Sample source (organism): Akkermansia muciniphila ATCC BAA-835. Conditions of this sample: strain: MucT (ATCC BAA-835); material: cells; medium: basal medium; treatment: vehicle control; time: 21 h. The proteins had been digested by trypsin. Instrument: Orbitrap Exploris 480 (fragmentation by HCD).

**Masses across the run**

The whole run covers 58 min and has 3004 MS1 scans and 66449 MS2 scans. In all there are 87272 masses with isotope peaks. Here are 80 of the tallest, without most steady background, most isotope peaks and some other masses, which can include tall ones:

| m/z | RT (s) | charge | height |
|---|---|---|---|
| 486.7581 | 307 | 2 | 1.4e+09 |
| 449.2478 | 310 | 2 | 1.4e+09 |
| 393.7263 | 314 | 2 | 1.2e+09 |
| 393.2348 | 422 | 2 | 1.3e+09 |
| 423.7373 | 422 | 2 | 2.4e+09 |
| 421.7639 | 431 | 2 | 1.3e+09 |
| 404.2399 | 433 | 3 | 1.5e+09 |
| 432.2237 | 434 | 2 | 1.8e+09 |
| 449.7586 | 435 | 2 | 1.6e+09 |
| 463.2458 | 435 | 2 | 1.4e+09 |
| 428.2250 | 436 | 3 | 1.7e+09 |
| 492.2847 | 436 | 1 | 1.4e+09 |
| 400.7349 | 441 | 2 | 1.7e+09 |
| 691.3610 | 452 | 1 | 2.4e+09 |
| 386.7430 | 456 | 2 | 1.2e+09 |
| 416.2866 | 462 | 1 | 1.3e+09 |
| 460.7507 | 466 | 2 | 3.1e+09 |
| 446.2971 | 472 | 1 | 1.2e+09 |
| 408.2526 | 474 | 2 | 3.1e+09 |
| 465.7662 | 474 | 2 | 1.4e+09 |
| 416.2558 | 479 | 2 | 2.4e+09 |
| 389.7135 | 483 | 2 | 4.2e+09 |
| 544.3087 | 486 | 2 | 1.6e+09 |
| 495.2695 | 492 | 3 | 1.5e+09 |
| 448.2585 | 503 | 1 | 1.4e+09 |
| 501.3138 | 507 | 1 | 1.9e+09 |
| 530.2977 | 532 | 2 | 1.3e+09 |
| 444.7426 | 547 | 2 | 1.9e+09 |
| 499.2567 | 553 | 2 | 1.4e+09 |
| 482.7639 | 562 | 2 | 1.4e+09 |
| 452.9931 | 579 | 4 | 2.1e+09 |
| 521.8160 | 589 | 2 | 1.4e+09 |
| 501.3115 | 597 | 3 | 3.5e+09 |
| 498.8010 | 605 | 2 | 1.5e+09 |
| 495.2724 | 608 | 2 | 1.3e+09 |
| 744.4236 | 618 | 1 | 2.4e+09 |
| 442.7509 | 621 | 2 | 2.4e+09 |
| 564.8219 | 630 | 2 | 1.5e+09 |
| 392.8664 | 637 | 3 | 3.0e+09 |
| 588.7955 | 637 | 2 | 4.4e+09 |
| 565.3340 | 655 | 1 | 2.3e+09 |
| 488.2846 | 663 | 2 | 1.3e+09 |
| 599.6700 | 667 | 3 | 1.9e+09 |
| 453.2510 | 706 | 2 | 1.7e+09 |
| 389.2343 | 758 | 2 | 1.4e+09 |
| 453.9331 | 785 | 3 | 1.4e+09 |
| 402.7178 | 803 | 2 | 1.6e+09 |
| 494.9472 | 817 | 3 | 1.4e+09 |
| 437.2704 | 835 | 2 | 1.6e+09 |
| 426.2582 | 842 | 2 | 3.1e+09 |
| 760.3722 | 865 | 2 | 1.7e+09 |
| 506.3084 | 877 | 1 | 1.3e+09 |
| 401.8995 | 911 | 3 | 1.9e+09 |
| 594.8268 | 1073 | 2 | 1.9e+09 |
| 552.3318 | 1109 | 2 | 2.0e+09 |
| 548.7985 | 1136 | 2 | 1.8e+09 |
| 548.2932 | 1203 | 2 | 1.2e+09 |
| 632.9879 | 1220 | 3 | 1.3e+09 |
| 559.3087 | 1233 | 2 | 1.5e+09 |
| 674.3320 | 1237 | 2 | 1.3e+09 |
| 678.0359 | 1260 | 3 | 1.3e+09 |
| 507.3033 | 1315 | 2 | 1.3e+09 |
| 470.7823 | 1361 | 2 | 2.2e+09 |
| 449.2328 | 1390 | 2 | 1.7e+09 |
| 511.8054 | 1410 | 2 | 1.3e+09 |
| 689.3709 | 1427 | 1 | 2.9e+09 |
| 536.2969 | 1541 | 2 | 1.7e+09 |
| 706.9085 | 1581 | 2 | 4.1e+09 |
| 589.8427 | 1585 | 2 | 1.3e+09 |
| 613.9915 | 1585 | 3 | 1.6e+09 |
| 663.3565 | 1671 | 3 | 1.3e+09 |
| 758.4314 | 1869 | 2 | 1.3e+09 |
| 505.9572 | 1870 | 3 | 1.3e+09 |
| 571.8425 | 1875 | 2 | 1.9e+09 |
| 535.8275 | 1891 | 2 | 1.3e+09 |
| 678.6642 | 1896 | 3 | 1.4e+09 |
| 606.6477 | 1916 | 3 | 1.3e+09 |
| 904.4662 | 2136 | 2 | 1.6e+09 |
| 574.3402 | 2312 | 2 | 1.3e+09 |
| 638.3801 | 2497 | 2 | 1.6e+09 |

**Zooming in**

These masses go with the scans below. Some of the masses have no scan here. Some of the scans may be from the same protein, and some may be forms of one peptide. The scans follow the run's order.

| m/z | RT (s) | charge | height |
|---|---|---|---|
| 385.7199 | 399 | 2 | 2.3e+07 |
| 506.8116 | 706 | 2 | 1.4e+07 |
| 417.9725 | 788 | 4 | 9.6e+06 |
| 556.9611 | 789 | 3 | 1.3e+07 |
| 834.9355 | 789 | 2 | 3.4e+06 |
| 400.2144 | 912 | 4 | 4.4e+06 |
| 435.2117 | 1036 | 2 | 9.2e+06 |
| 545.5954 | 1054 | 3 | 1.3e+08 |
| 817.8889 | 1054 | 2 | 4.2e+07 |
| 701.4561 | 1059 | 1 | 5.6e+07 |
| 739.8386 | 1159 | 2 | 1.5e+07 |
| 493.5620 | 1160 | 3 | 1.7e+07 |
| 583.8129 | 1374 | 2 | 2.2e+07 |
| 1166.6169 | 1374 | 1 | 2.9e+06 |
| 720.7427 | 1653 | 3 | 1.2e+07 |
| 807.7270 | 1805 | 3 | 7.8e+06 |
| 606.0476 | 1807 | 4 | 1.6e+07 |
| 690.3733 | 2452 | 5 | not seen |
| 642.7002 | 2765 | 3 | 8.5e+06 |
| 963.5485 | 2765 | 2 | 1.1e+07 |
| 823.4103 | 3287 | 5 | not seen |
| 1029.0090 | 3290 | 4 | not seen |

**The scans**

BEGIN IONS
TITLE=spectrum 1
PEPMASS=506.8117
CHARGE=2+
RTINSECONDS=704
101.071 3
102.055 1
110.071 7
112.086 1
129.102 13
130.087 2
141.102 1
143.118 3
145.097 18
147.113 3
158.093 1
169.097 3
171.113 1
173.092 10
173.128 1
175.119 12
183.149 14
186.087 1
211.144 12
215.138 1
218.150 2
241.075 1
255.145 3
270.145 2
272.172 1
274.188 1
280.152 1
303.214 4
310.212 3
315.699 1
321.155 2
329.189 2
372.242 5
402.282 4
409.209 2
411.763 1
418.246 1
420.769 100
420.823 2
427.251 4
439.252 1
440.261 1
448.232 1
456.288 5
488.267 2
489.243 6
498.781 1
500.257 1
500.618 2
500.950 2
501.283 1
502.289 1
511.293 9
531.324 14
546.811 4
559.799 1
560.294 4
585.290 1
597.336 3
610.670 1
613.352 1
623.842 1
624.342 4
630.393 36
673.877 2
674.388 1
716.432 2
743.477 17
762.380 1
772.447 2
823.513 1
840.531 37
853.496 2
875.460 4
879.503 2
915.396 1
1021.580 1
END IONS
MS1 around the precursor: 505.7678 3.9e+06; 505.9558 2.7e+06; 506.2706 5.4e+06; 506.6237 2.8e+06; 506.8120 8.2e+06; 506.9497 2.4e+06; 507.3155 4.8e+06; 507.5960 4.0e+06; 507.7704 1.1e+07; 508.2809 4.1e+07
Marked peaks: 175.119 -> y1 +R, 274.188 -> y2 +V, 402.282 -> y3 +K, 531.324 -> y4 +E, 630.393 -> y5 +V, 315.699 -> y5(2+), 743.477 -> y6 +L, 372.242 -> y6(2+), 840.531 -> y7 +P, 420.769 -> y7(2+), 456.288 -> y8(2+) +A, 173.092 -> b2 +TA, 270.145 -> b3 +P, 158.093 -> y1-NH3, 411.763 -> y7-H2O(2+), 145.097 -> a2, 141.102 -> internal AP-CO, 169.097 -> internal AP, 183.149 -> internal PL-CO, 211.144 -> internal PL, 310.212 -> internal PLV, 439.252 -> internal PLVE, 102.055 -> immonium E, 112.086 -> immonium R-NH3
Likeliest peptide: TAPLVEKVR (99%)

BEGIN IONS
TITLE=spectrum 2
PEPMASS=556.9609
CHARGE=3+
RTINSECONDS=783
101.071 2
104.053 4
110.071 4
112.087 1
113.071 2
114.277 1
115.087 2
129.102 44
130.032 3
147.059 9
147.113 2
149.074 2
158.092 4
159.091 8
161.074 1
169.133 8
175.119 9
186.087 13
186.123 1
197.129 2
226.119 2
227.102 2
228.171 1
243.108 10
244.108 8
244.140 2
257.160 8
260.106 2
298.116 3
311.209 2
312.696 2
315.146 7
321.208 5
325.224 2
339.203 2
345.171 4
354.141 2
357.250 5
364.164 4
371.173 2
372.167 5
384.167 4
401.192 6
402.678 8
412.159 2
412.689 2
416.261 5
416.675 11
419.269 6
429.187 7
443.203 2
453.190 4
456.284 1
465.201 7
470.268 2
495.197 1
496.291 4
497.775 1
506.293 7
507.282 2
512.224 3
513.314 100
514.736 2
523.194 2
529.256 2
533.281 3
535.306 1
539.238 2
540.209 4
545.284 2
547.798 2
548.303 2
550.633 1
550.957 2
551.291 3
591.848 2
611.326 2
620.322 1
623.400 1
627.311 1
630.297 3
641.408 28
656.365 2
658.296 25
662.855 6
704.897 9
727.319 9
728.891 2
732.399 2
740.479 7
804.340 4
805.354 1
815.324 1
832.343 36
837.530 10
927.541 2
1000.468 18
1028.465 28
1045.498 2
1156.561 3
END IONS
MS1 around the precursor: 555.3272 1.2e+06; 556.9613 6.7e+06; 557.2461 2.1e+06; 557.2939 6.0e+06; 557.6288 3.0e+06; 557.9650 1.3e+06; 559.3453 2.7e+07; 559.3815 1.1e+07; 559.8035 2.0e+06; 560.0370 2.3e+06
Marked peaks: 175.119 -> y1 +R, 416.261 -> y4 +GAI, 513.314 -> y5 +P, 257.160 -> y5(2+), 641.408 -> y6 +K, 321.208 -> y6(2+), 740.479 -> y7 +V, 837.530 -> y8 +P, 419.269 -> y8(2+), 506.293 -> y9(2+) +C[Propionamide], 662.855 -> y12(2+) +PSE, 345.171 -> b3 +GMR, 529.256 -> b5 +PS, 658.296 -> b6 +E, 832.343 -> b7 +C[Propionamide], 416.675 -> b7(2+), 465.201 -> b8(2+) +P, 1028.465 -> b9 +V, 514.736 -> b9(2+), 1156.561 -> b10 +K, 627.311 -> b11(2+) +P, 158.092 -> y1-NH3, 496.291 -> y5-NH3, 312.696 -> y6-NH3(2+), 497.775 -> y9-NH3(2+), 732.399 -> y13-NH3(2+), 512.224 -> b5-NH3, 815.324 -> b7-NH3, 161.074 -> a2, 1000.468 -> a9, 550.957 -> p-H2O(3+), 169.133 -> internal PV-CO, 197.129 -> internal PV, 226.119 -> internal PGA, 228.171 -> internal VK, 325.224 -> internal PVK, 339.203 -> internal PGAI, 371.173 -> internal C[Propionamide]PV, 104.053 -> immonium M, 112.087 -> immonium R-NH3, 551.291 -> p-H2O(3+) isotope
Likeliest peptide: GMRPSEC[Propionamide]PVKPGAIR (90%)

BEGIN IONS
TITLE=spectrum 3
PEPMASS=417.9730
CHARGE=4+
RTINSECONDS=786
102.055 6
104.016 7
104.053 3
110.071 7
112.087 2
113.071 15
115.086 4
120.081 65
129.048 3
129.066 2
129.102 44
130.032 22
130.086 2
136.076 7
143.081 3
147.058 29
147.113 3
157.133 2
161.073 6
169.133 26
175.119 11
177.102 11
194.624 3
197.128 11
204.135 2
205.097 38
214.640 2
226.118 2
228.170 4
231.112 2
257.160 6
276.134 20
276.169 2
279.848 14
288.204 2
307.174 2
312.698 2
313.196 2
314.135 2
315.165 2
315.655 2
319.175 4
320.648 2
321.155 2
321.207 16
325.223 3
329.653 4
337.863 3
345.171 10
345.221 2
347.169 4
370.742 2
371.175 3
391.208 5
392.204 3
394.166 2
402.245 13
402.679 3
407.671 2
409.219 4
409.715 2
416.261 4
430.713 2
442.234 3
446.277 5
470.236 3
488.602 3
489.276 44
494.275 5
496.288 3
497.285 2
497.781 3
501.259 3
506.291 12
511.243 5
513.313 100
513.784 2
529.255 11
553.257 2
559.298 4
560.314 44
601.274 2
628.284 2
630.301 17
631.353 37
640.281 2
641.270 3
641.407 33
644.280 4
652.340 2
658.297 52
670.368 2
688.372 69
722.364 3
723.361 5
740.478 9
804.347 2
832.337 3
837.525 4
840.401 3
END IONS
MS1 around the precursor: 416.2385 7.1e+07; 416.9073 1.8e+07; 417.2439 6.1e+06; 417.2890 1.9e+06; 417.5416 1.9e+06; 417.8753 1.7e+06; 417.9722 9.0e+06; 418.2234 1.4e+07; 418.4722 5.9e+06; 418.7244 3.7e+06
Same neutral mass as scan 2, in a different charge state and at about the same time. The peaks in common include scan 2's y4, y5, y5(2+), y6, y6(2+), y7, y8 and y9(2+).
Marked peaks: 175.119 -> y1 +R, 288.204 -> y2 +I, 416.261 -> y4 +GA, 513.313 -> y5 +P, 257.160 -> y5(2+), 641.407 -> y6 +K, 321.207 -> y6(2+), 740.478 -> y7 +V, 370.742 -> y7(2+), 837.525 -> y8 +P, 279.848 -> y8(3+), 506.291 -> y9(2+) +C[Propionamide], 337.863 -> y9(3+), 442.234 -> y12(3+) +PSE, 494.275 -> y13(3+) +R, 345.171 -> b3 +GMR, 529.255 -> b5 +PS, 658.297 -> b6 +E, 329.653 -> b6(2+), 832.337 -> b7 +C[Propionamide], 496.288 -> y5-NH3, 312.698 -> y6-NH3(2+), 497.781 -> y9-NH3(2+), 511.243 -> b5-H2O, 640.281 -> b6-H2O, 641.270 -> b6-NH3, 320.648 -> b6-H2O(2+), 407.671 -> b7-H2O(2+), 161.073 -> a2, 501.259 -> a5, 630.301 -> a6, 804.347 -> a7, 226.118 -> internal PGA, 314.135 -> internal PSE, 325.223 -> internal PVK, 371.175 -> internal C[Propionamide]PV, 470.236 -> internal RPSE, 102.055 -> immonium E, 104.053 -> immonium M, 112.087 -> immonium R-NH3
Likeliest peptide: GMRPSEC[Propionamide]PVKPGAIR (90%)

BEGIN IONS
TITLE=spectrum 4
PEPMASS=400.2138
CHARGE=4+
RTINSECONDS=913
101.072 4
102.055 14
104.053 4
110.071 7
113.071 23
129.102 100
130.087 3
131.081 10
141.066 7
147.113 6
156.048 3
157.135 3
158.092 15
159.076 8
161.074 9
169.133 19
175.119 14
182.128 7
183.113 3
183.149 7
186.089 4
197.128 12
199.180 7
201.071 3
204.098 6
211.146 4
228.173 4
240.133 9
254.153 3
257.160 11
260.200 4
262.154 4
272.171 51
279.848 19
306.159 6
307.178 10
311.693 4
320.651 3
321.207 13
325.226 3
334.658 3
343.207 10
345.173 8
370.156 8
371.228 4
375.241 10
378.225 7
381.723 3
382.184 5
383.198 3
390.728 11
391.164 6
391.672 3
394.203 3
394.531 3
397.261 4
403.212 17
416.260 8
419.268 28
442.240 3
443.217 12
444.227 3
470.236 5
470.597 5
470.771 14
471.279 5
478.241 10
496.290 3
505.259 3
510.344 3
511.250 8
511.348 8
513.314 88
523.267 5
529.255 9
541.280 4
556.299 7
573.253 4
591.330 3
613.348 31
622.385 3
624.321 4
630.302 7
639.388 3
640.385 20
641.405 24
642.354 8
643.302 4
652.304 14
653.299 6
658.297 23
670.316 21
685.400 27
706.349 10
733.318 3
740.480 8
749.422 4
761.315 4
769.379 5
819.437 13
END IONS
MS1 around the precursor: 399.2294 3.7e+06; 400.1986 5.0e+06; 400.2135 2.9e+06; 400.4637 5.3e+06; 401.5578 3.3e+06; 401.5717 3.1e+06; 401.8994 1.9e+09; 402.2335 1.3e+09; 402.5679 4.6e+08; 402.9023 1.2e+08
Compared with scan 2, this peptide measures about 71.03 Da lighter. Recurring here: scan 2's y1, y4, y5, y5(2+), y6, y6(2+), y7 and y8(2+). Shifted by that mass, divided by the ion's charge: that scan's b7 to 761.315, y9(2+) to 470.771.
Marked peaks: 175.119 -> y1 +R, 416.260 -> y4 +GAI, 513.314 -> y5 +P, 257.160 -> y5(2+), 641.405 -> y6 +K, 321.207 -> y6(2+), 740.480 -> y7 +V, 419.268 -> y8(2+) +P, 279.848 -> y8(3+), 470.771 -> y9(2+) +C, 470.597 -> y13(3+), 345.173 -> b3 +GMR, 529.255 -> b5 +PS, 658.297 -> b6 +E, 761.315 -> b7 +C, 158.092 -> y1-NH3, 496.290 -> y5-NH3, 511.250 -> b5-H2O, 320.651 -> b6-H2O(2+), 161.074 -> a2, 630.302 -> a6, 325.226 -> internal PVK, 470.236 -> internal RPSE, 102.055 -> immonium E, 104.053 -> immonium M
Likeliest peptide: GMRPSECPVKPGAIR (99%)

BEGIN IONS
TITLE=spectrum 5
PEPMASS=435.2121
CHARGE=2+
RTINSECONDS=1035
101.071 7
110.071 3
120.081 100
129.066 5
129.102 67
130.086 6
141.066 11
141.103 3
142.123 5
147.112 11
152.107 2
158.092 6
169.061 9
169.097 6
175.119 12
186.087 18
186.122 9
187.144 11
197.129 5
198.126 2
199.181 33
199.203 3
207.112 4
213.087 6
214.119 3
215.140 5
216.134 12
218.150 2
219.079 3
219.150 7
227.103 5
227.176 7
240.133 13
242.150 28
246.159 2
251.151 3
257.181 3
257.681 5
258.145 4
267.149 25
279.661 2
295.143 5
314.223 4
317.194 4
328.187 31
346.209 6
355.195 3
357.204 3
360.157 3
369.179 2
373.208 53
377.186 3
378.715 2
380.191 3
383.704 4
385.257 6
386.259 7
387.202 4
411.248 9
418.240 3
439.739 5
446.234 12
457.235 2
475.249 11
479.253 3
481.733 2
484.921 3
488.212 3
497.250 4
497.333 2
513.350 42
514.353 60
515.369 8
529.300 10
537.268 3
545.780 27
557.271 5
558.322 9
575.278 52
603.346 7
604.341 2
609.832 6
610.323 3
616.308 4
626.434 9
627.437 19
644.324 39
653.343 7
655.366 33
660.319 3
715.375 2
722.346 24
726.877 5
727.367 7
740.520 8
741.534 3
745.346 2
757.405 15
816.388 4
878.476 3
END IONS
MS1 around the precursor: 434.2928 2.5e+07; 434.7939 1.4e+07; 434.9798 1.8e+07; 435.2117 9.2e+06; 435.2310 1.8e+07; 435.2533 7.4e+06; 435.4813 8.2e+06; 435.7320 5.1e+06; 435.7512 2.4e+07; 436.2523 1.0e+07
Marked peaks: 175.119 -> y1 +R, 246.159 -> y2 +A, 317.194 -> y3 +A, 446.234 -> y4 +E, 575.278 -> y5 +E, 722.346 -> y6 +F, 295.143 -> b2 +FF, 158.092 -> y1-NH3, 557.271 -> y5-H2O, 267.149 -> a2, 120.081 -> immonium F
Likeliest peptide: FFEEAAR (99%)
Likely also present: ANVFSKPDFQKEAQK (4+), giving 147.112 -> y1, 186.087 -> b2, 346.209 -> y3, 475.249 -> y4, 603.346 -> y5, 878.476 -> y7

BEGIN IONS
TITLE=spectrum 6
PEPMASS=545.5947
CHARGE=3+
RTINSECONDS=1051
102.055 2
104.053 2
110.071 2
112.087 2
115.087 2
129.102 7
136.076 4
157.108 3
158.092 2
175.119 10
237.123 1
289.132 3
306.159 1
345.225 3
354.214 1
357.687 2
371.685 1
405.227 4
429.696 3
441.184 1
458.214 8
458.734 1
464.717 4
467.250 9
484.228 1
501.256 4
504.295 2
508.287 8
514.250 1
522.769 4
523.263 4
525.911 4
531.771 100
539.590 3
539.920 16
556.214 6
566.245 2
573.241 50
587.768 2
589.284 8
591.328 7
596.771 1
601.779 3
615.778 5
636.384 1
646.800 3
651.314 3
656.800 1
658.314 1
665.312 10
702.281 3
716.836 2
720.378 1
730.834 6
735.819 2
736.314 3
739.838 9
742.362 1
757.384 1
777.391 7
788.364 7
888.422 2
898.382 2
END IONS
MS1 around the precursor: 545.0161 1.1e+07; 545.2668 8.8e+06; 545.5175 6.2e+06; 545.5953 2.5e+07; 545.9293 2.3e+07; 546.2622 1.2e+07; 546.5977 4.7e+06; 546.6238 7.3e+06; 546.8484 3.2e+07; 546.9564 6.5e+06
Marked peaks: 175.119 -> y1 +R, 306.159 -> y2 +M, 405.227 -> y3 +V, 504.295 -> y4 +V, 591.328 -> y5 +S, 777.391 -> y7 +GE, 467.250 -> y8(2+) +R, 531.771 -> y9(2+) +E, 589.284 -> y10(2+) +D, 646.800 -> y11(2+) +D, 739.838 -> y12(2+) +W, 458.214 -> b3 +RWD, 573.241 -> b4 +D, 702.281 -> b5 +E, 429.696 -> b6(2+) +R, 566.245 -> b9(2+) +GES, 615.778 -> b10(2+) +V, 665.312 -> b11(2+) +V, 730.834 -> b12(2+) +M, 157.108 -> y1-H2O, 158.092 -> y1-NH3, 289.132 -> y2-NH3, 458.734 -> y8-NH3(2+), 522.769 -> y9-H2O(2+), 523.263 -> y9-NH3(2+), 441.184 -> b3-NH3, 556.214 -> b4-NH3, 898.382 -> b7-NH3, 656.800 -> b11-NH3(2+), 539.590 -> p-H2O(3+), 539.920 -> p-NH3(3+), 102.055 -> immonium E, 104.053 -> immonium M, 112.087 -> immonium R-NH3
Likeliest peptide: RWDDERGESVVMR (99%)
Likely also present: TYRPSHADYTYDAKYGIR (4+), giving 345.225 -> y3, 508.287 -> y4, 636.384 -> y5, 742.362 -> b6

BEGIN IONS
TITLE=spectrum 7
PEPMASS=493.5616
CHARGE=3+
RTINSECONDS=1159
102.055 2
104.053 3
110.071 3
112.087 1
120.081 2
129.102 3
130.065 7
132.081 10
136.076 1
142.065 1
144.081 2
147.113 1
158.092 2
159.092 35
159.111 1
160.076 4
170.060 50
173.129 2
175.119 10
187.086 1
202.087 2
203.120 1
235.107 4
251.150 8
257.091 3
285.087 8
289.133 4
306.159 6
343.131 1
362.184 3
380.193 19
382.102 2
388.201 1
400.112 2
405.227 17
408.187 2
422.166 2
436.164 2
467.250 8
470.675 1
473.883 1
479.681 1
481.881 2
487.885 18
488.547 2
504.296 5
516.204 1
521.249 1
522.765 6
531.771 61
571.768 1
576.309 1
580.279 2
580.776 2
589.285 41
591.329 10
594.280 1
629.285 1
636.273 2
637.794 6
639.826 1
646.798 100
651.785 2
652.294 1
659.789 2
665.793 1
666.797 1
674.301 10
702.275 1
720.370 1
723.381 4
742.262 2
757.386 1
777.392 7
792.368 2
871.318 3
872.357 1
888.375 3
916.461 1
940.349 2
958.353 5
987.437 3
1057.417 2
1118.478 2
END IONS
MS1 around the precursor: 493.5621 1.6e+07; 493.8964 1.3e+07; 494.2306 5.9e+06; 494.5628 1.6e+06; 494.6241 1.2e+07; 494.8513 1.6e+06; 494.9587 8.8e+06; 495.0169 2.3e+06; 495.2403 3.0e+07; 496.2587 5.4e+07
Relative to scan 6, the neutral mass is about 156.10 Da lighter. Shared peaks include that scan's y3, y4, y5, y7, y8(2+), y9(2+), y10(2+) and y11(2+).
Marked peaks: 175.119 -> y1 +R, 306.159 -> y2 +M, 405.227 -> y3 +V, 203.120 -> y3(2+), 504.296 -> y4 +V, 591.329 -> y5 +S, 720.370 -> y6 +E, 777.392 -> y7 +G, 467.250 -> y8(2+) +R, 531.771 -> y9(2+) +E, 589.285 -> y10(2+) +D, 646.798 -> y11(2+) +D, 158.092 -> y1-NH3, 289.133 -> y2-NH3, 388.201 -> y3-NH3, 380.193 -> y7-H2O(2+), 916.461 -> y8-NH3, 522.765 -> y9-H2O(2+), 580.279 -> y10-H2O(2+), 580.776 -> y10-NH3(2+), 637.794 -> y11-H2O(2+), 343.131 -> b5-NH3(2+), 871.318 -> b7-NH3, 436.164 -> b7-NH3(2+), 958.353 -> b8-NH3, 479.681 -> b8-NH3(2+), 1057.417 -> b9-NH3, 487.885 -> p-NH3(3+), 516.204 -> internal DDER, 102.055 -> immonium E, 104.053 -> immonium M, 112.087 -> immonium R-NH3, 159.092 -> immonium W
Likeliest peptide: WDDERGESVVMR (99%)

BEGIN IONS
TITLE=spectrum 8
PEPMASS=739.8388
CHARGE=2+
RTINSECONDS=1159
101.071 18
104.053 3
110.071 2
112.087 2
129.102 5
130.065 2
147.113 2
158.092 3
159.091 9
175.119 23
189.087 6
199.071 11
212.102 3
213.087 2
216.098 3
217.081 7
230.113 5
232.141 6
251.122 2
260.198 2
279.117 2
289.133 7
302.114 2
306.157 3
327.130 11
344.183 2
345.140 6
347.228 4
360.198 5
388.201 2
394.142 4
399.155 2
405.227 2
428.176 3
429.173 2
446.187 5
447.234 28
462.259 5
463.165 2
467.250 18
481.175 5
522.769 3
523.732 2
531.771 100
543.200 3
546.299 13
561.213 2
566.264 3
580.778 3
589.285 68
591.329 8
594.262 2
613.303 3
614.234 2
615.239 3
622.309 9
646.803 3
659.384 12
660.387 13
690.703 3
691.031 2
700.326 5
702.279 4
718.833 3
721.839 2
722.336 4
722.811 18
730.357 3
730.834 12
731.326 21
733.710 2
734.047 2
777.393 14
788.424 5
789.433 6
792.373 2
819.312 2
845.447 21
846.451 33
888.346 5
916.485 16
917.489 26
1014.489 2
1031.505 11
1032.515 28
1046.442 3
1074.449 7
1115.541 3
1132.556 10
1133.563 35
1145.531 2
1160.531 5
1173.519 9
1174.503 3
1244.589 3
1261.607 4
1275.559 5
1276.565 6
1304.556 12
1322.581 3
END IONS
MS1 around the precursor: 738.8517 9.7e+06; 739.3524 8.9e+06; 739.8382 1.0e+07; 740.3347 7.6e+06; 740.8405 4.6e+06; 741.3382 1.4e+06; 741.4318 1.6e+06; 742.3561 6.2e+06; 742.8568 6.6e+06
Same neutral mass as scan 7, at another charge and at about the same time. Recurring here: scan 7's y2, y3, y5, y7, y8(2+), y9(2+), y10(2+) and y11(2+).
Marked peaks: 175.119 -> y1 +R, 306.157 -> y2 +M, 405.227 -> y3 +V, 591.329 -> y5 +SV, 777.393 -> y7 +GE, 467.250 -> y8(2+) +R, 531.771 -> y9(2+) +E, 589.285 -> y10(2+) +D, 646.803 -> y11(2+) +D, 302.114 -> b2 +WD, 702.279 -> b5 +DER, 888.346 -> b7 +GE, 1074.449 -> b9 +SV, 1173.519 -> b10 +V, 1304.556 -> b11 +M, 158.092 -> y1-NH3, 289.133 -> y2-NH3, 388.201 -> y3-NH3, 522.769 -> y9-H2O(2+), 1160.531 -> y10-NH3, 580.778 -> y10-NH3(2+), 1275.559 -> y11-NH3, 1276.565 -> a11, 730.834 -> p-H2O(2+), 731.326 -> p-NH3(2+), 189.087 -> internal ES-CO, 199.071 -> internal ES-H2O, 217.081 -> internal ES, 104.053 -> immonium M, 112.087 -> immonium R-NH3, 159.091 -> immonium W
Likeliest peptide: WDDERGESVVMR (99%)

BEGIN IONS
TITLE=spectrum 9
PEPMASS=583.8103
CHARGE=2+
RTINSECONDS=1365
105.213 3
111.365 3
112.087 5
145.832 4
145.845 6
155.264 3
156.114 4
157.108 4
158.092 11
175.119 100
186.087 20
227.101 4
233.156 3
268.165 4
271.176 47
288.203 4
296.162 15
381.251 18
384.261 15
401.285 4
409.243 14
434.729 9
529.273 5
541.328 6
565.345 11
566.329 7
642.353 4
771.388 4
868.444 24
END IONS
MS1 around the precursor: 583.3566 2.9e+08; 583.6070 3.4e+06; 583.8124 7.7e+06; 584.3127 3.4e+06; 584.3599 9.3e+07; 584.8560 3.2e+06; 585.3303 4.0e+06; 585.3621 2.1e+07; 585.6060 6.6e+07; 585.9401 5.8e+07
Marked peaks: 175.119 -> y1 +R, 529.273 -> y4 +PQE, 642.353 -> y5 +L, 868.444 -> y7 +PE, 434.729 -> y7(2+), 186.087 -> b2 +GQ, 157.108 -> y1-H2O, 158.092 -> a2, 271.176 -> a3, 227.101 -> internal PE, 112.087 -> immonium R-NH3
Likeliest peptide: GQIPELPQER (99%)

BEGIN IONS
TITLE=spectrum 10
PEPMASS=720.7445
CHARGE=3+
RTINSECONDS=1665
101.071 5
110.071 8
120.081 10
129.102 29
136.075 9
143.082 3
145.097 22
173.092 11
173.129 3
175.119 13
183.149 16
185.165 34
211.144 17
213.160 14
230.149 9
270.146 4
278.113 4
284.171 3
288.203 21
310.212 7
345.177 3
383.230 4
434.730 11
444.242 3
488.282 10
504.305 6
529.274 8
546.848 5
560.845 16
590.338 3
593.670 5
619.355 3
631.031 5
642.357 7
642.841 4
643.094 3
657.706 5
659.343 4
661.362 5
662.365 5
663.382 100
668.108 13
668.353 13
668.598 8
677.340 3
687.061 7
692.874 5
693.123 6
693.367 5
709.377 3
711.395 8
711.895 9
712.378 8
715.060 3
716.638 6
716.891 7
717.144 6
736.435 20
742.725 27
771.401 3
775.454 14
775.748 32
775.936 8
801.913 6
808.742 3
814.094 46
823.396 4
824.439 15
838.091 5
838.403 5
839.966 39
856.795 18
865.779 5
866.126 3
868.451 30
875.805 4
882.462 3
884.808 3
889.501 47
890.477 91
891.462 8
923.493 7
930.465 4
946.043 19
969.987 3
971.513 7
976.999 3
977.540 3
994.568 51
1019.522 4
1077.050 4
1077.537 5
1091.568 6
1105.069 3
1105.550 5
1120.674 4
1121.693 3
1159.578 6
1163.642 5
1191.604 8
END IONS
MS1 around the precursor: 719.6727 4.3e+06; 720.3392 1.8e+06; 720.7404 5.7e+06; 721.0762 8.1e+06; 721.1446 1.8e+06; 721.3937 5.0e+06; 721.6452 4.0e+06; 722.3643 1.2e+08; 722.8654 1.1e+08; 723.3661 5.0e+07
Against scan 9, this peptide measures about 993.61 Da heavier. The peaks in common include scan 9's y1, y4, y5, y7 and y7(2+).
Marked peaks: 175.119 -> y1 +R, 529.274 -> y4 +PQE, 642.357 -> y5 +L, 771.401 -> y6 +E, 868.451 -> y7 +P, 434.730 -> y7(2+), 711.395 -> y12(2+), 839.966 -> y14(2+) +EK, 889.501 -> y15(2+) +V, 946.043 -> y16(2+) +L, 631.031 -> y16(3+), 994.568 -> y17(2+) +P, 663.382 -> y17(3+), 687.061 -> y18(3+) +A, 173.092 -> b2 +TA, 270.146 -> b3 +P, 383.230 -> b4 +L, 145.097 -> a2, 310.212 -> internal PLV, 101.071 -> immonium Q, 711.895 -> y12(2+) isotope
Likeliest peptide: TAPLVEKVRGQIPELPQER (99%)

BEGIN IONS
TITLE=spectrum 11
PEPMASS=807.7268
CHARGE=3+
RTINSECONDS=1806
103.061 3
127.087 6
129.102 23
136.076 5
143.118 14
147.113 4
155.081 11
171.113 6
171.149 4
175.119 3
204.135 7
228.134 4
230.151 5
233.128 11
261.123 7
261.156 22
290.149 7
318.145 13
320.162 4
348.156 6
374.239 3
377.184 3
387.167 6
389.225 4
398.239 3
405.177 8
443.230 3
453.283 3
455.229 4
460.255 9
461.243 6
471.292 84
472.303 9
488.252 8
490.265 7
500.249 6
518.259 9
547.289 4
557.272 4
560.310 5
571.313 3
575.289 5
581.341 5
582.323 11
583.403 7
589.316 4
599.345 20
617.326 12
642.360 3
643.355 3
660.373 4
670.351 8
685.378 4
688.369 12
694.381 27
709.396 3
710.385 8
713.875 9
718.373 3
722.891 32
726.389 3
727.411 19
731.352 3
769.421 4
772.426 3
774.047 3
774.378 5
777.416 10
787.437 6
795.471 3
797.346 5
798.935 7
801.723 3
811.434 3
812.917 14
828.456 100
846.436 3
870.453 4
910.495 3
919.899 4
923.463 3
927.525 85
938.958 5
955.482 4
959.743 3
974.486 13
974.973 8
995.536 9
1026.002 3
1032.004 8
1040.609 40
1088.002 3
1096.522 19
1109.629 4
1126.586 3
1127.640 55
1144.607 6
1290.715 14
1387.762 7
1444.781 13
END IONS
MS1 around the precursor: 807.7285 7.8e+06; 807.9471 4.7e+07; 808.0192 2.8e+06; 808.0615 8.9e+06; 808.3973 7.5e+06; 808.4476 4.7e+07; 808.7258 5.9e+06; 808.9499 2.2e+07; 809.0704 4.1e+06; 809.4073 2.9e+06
Marked peaks: 175.119 -> y1 +R, 583.403 -> y5, 795.471 -> y7 +PD, 398.239 -> y7(2+), 995.536 -> y9 +PC, 812.917 -> y13(2+), 938.958 -> y15(2+) +HD, 974.486 -> y16(2+) +A, 1032.004 -> y17(2+) +D, 1096.522 -> y18(2+) +E, 731.352 -> y18(3+), 774.047 -> y19(3+) +K, 230.151 -> b2 +TK, 797.346 -> b7, 919.899 -> b15(2+), 453.283 -> y4-NH3, 1088.002 -> y18-NH3(2+), 801.723 -> p-H2O(3+), 136.076 -> immonium Y, 774.378 -> y19(3+) isotope
Likeliest peptide: TKEDAHDYRYFPCPDLVPVR (90%)
Likely also present: AVGPYSLVTQQPLGGK (2+), giving 147.113 -> y1, 171.113 -> b2, 204.135 -> y2, 228.134 -> b3, 261.156 -> y3, 374.239 -> y4, 471.292 -> y5, 488.252 -> b5, 575.289 -> b6, 688.369 -> b7, 727.411 -> y7, 787.437 -> b8, 828.456 -> y8, 927.525 -> y9, 1040.609 -> y10, 1127.640 -> y11, 1144.607 -> b11, 1290.715 -> y12, 1387.762 -> y13, 1444.781 -> y14

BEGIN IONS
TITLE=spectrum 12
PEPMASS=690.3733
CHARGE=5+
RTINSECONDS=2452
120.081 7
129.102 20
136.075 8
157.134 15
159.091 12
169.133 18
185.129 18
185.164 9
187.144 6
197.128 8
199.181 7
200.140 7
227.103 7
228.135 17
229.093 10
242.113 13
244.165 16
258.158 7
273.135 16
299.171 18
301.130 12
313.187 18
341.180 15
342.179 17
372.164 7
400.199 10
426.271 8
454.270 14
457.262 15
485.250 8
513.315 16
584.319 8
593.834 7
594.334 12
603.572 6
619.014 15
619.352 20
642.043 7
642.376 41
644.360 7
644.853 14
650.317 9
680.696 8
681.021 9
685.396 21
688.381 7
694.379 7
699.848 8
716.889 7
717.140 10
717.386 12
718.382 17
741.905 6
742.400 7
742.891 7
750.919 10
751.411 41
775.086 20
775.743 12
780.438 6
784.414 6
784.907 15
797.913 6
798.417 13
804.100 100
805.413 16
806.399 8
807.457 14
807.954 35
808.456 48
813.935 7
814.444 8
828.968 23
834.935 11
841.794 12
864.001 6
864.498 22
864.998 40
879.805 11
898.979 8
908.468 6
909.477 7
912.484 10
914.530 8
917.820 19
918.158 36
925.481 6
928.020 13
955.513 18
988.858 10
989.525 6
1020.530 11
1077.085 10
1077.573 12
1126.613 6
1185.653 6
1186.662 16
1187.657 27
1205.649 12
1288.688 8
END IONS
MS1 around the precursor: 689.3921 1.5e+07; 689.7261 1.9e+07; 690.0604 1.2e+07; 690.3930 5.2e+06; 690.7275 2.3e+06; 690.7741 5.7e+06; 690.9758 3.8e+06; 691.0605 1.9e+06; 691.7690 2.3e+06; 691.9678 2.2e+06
Marked peaks: 513.315 -> y5, 834.935 -> y15(2+), 898.979 -> y16(2+) +K, 1020.530 -> y18(2+) +NE, 680.696 -> y18(3+), 1077.085 -> y19(2+) +L, 718.382 -> y19(3+), 1126.613 -> y20(2+) +V, 751.411 -> y20(3+), 775.086 -> y21(3+) +A, 1205.649 -> y22(2+) +S, 804.100 -> y22(3+), 841.794 -> y23(3+) +I, 879.805 -> y24(3+) +N, 917.820 -> y25(3+) +N, 955.513 -> y26(3+) +I, 185.129 -> b2 +IA, 299.171 -> b3 +N, 485.250 -> b4 +W, 584.319 -> b5 +V, 925.481 -> b8 +INN, 797.913 -> y14-NH3(2+), 908.468 -> b8-NH3, 157.134 -> a2, 342.179 -> internal INN, 372.164 -> internal ANW, 400.199 -> internal NWV, 159.091 -> immonium W, 909.477 -> b8-NH3 isotope, 918.158 -> y25(3+) isotope
Likeliest peptide: IANWVINNISAVLNEKGMRPSEC[Propionamide]PVKPGAIR (65%)

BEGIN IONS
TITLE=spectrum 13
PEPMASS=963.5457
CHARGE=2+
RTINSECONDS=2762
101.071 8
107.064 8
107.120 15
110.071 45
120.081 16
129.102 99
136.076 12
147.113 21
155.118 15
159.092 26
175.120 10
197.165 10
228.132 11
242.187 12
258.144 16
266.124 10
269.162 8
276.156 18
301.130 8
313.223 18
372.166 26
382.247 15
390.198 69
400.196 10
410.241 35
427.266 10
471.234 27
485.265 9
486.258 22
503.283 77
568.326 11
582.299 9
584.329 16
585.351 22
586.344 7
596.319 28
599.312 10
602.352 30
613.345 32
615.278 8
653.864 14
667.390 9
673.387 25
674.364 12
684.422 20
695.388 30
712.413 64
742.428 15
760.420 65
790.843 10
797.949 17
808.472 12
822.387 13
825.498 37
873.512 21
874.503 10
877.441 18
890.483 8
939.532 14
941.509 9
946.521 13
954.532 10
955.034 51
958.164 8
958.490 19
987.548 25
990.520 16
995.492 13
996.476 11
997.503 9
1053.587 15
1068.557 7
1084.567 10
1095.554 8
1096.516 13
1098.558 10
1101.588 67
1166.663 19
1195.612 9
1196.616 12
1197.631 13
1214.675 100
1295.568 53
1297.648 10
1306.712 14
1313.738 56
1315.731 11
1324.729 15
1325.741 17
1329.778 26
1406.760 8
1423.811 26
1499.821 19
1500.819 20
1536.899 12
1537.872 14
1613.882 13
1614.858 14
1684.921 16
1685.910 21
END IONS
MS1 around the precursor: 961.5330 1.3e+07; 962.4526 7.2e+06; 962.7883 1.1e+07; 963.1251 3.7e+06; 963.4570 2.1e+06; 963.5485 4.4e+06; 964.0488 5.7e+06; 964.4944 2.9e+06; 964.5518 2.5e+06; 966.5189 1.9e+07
Marked peaks: 147.113 -> y1 +K, 276.156 -> y2 +E, 390.198 -> y3 +N, 503.283 -> y4 +L, 602.352 -> y5 +V, 673.387 -> y6 +A, 760.420 -> y7 +S, 873.512 -> y8 +I, 987.548 -> y9 +N, 1101.588 -> y10 +N, 1214.675 -> y11 +I, 1313.738 -> y12 +V, 1499.821 -> y13 +W, 1613.882 -> y14 +N, 1684.921 -> y15 +A, 242.187 -> b2 +KI, 313.223 -> b3 +A, 427.266 -> b4 +N, 613.345 -> b5 +W, 712.413 -> b6 +V, 825.498 -> b7 +I, 939.532 -> b8 +N, 1053.587 -> b9 +N, 1166.663 -> b10 +I, 1324.729 -> b12 +SA, 1423.811 -> b13 +V, 1536.899 -> b14 +L, 890.483 -> b16(2+) +NE, 129.102 -> y1-H2O, 258.144 -> y2-H2O, 485.265 -> y4-H2O, 486.258 -> y4-NH3, 1084.567 -> y10-NH3, 410.241 -> b4-NH3, 596.319 -> b5-NH3, 695.388 -> b6-NH3, 808.472 -> b7-NH3, 1306.712 -> b12-H2O, 653.864 -> b12-H2O(2+), 585.351 -> a5, 684.422 -> a6, 954.532 -> p-H2O(2+), 955.034 -> p-NH3(2+), 228.132 -> internal IN, 301.130 -> internal NW, 372.166 -> internal ANW, 400.196 -> internal NWV, 471.234 -> internal ANWV, 159.092 -> immonium W, 1325.741 -> b12 isotope, 1500.819 -> y13 isotope
Likeliest peptide: KIANWVINNISAVLNEK (99%)
Likely also present: LRTDYLDLLLIHQPFNDYYGTYR (3+), giving 175.120 -> y1, 877.441 -> b7, 990.520 -> b8, 1295.568 -> y10, 1329.778 -> b11

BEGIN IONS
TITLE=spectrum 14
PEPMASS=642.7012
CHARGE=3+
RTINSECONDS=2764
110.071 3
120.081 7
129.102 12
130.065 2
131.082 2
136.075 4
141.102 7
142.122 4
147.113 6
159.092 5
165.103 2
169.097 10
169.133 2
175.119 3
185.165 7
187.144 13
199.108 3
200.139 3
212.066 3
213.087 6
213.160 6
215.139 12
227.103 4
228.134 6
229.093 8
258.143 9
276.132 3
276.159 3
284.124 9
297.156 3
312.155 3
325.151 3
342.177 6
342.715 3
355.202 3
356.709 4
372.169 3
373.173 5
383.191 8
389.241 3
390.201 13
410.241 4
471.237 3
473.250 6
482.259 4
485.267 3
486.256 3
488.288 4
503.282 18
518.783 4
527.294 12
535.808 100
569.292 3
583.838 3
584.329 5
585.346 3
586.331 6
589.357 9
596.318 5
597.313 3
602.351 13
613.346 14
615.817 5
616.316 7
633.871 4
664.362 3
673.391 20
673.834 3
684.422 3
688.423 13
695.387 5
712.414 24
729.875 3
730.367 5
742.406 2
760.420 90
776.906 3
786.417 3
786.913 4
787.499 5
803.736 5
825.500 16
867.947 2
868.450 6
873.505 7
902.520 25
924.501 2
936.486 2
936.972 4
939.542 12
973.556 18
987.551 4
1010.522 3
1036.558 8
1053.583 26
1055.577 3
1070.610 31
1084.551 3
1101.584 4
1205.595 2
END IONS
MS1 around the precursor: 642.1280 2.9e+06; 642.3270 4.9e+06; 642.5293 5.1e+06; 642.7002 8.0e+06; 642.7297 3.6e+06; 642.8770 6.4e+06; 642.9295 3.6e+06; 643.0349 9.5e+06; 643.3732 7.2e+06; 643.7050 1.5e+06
The same neutral mass as scan 13, at another charge and at about the same time. Recurring here: that scan's y3, y4, y5, y6, y7, y8, y9 and y10.
Marked peaks: 147.113 -> y1 +K, 276.159 -> y2 +E, 390.201 -> y3 +N, 503.282 -> y4 +L, 602.351 -> y5 +V, 673.391 -> y6 +A, 760.420 -> y7 +S, 873.505 -> y8 +I, 987.551 -> y9 +N, 1101.584 -> y10 +N, 613.346 -> b5, 712.414 -> b6 +V, 356.709 -> b6(2+), 825.500 -> b7 +I, 939.542 -> b8 +N, 1053.583 -> b9 +N, 527.294 -> b9(2+), 583.838 -> b10(2+) +I, 129.102 -> y1-H2O, 258.143 -> y2-H2O, 373.173 -> y3-NH3, 485.267 -> y4-H2O, 486.256 -> y4-NH3, 742.406 -> y7-H2O, 410.241 -> b4-NH3, 596.318 -> b5-NH3, 695.387 -> b6-NH3, 1036.558 -> b9-NH3, 518.783 -> b9-NH3(2+), 684.422 -> a6, 185.165 -> internal VI-CO, 200.139 -> internal IN-CO, 213.160 -> internal VI, 228.134 -> internal IN, 229.093 -> internal NN, 342.177 -> internal INN, 372.169 -> internal ANW, 471.237 -> internal ANWV, 159.092 -> immonium W
Likeliest peptide: KIANWVINNISAVLNEK (99%)
Likely also present: LTPADVVSILEK (2+), giving 215.139 -> b2, 389.241 -> y3, 589.357 -> y5, 688.423 -> y6, 902.520 -> y8, 973.556 -> y9, 1070.610 -> y10

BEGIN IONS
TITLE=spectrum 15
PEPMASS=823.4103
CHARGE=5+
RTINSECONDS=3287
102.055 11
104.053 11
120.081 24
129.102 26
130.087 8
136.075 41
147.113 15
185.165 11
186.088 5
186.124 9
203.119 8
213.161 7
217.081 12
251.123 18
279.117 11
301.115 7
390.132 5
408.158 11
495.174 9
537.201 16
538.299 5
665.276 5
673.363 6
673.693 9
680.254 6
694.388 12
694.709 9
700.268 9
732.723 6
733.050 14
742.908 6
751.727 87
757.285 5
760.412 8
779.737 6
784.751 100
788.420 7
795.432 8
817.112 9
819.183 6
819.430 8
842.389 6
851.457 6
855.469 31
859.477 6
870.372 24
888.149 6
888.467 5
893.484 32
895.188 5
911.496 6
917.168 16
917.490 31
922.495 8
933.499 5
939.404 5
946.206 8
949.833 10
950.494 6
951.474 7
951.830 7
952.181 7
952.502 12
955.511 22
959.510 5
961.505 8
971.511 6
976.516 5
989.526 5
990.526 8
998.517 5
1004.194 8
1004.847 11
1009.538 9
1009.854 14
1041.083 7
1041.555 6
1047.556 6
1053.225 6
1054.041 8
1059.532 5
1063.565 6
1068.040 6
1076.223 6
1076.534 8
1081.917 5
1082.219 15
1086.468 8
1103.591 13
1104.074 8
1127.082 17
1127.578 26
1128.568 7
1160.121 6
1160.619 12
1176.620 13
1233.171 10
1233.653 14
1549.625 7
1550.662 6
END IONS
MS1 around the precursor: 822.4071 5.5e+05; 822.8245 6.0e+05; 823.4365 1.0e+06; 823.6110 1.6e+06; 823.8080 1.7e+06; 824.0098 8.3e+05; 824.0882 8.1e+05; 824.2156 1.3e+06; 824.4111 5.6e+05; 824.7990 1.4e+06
Marked peaks: 147.113 -> y1 +K, 538.299 -> y11(2+), 694.388 -> y19(3+), 732.723 -> y20(3+) +D, 1127.082 -> y21(2+) +G, 751.727 -> y21(3+), 1176.620 -> y22(2+) +V, 784.751 -> y22(3+), 1233.171 -> y23(2+) +L, 855.469 -> y24(3+) +V, 893.484 -> y25(3+) +N, 917.168 -> y26(3+) +A, 955.511 -> y27(3+) +D, 1009.854 -> y28(3+) +Y, 279.117 -> b2 +FM, 408.158 -> b3 +E, 537.201 -> b4 +E, 700.268 -> b5 +Y, 757.285 -> b6 +G, 870.372 -> b7 +L, 1549.625 -> b13, 129.102 -> y1-H2O, 130.087 -> y1-NH3, 819.430 -> y15-NH3(2+), 911.496 -> y17-NH3(2+), 939.404 -> b8-H2O, 251.123 -> a2, 185.165 -> internal VL-CO, 186.088 -> internal AN, 186.124 -> internal GK, 213.161 -> internal VL, 217.081 -> internal SE, 301.115 -> internal DAN, 390.132 -> internal MEE, 495.174 -> internal SEYD, 102.055 -> immonium E, 104.053 -> immonium M, 120.081 -> immonium F, 136.075 -> immonium Y, 1127.578 -> y21(2+) isotope
Likeliest peptide: FMEEYGLSEYDANVLVGDLELARFFEEAARGTASGKK (90%)

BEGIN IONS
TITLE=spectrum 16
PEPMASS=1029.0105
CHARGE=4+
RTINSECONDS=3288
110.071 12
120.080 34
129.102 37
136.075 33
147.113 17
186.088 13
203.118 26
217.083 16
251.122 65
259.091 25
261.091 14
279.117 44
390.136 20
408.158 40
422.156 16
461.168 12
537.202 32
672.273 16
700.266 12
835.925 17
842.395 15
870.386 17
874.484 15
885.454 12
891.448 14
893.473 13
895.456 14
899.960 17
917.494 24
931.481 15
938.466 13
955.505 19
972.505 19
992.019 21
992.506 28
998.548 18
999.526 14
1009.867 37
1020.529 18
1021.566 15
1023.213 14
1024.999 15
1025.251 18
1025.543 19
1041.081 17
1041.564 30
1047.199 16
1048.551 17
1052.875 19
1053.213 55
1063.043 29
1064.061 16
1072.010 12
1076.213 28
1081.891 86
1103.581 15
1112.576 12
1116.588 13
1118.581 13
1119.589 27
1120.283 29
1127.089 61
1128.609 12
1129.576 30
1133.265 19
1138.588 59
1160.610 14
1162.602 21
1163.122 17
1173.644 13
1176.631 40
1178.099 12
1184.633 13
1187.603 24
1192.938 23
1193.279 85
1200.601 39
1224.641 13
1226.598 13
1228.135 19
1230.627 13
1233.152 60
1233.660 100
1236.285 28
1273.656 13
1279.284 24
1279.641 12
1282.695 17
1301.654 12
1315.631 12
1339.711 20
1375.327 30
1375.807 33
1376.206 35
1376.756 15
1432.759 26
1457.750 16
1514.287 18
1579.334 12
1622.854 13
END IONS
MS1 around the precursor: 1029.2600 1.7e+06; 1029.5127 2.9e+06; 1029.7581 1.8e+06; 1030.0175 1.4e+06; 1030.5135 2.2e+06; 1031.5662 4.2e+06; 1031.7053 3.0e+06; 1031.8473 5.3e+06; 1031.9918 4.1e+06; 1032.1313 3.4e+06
The same neutral mass as scan 15, at another charge and at about the same time. Recurring here: scan 15's b7, y1, y21(2+), y22(2+), y23(2+), y25(3+), y27(3+) and y28(3+).
Marked peaks: 147.113 -> y1 +K, 1041.081 -> y19(2+), 1127.089 -> y21(2+) +GD, 1176.631 -> y22(2+) +V, 1233.152 -> y23(2+) +L, 1282.695 -> y24(2+) +V, 1339.711 -> y25(2+) +N, 893.473 -> y25(3+), 1432.759 -> y27(2+) +DA, 955.505 -> y27(3+), 1514.287 -> y28(2+) +Y, 1009.867 -> y28(3+), 1052.875 -> y29(3+) +E, 1081.891 -> y30(3+) +S, 1119.589 -> y31(3+) +L, 1138.588 -> y32(3+) +G, 1192.938 -> y33(3+) +Y, 279.117 -> b2 +FM, 408.158 -> b3 +E, 537.202 -> b4 +E, 700.266 -> b5 +Y, 870.386 -> b7 +GL, 129.102 -> y1-H2O, 1187.603 -> y12-NH3, 1118.581 -> y21-NH3(2+), 1224.641 -> y23-NH3(2+), 251.122 -> a2, 672.273 -> a5, 390.136 -> internal MEE, 422.156 -> internal EEY, 120.080 -> immonium F, 136.075 -> immonium Y, 1053.213 -> y29(3+) isotope, 1193.279 -> y33(3+) isotope, 1233.660 -> y23(2+) isotope
Likeliest peptide: FMEEYGLSEYDANVLVGDLELARFFEEAARGTASGKK (90%)

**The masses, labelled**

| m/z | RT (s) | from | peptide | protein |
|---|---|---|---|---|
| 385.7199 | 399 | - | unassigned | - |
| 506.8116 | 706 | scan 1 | TAPLVEKVR | gatB |
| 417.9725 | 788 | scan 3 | GMRPSEC[Propionamide]PVKPGAIR | gatB |
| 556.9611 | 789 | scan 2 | GMRPSEC[Propionamide]PVKPGAIR | gatB |
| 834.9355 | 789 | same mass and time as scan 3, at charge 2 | GMRPSEC[Propionamide]PVKPGAIR | gatB |
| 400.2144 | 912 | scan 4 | GMRPSECPVKPGAIR | gatB |
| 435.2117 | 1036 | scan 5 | FFEEAAR | gatB |
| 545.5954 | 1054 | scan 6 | RWDDERGESVVMR | gatB |
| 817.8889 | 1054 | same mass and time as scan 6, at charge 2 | RWDDERGESVVMR | gatB |
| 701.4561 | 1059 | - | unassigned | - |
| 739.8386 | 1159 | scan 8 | WDDERGESVVMR | gatB |
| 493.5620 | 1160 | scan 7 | WDDERGESVVMR | gatB |
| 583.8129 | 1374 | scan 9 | GQIPELPQER | gatB |
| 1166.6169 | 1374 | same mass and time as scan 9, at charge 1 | GQIPELPQER | gatB |
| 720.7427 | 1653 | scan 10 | TAPLVEKVRGQIPELPQER | gatB |
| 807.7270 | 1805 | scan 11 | TKEDAHDYRYFPCPDLVPVR | gatB |
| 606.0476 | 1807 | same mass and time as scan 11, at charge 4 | TKEDAHDYRYFPCPDLVPVR | gatB |
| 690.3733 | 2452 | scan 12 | IANWVINNISAVLNEKGMRPSEC[Propionamide]PVKPGAIR (uncertain) | gatB, if the peptide is right |
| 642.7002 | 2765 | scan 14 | KIANWVINNISAVLNEK | gatB |
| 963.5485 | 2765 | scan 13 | KIANWVINNISAVLNEK | gatB |
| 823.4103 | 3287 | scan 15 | FMEEYGLSEYDANVLVGDLELARFFEEAARGTASGKK | gatB |
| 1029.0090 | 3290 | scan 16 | FMEEYGLSEYDANVLVGDLELARFFEEAARGTASGKK | gatB |

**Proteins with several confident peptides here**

- Scans 1, 2, 3, 4, 5, 6, 7, 8, 9, 10, 11, 13, 14, 15 and 16: 10 peptides of Aspartyl/glutamyl-tRNA(Asn/Gln) amidotransferase subunit B (gatB, B2UMA7). These scans cover residues 261-312 and 316-383 of its 488 residues. Scan 12 may belong here too.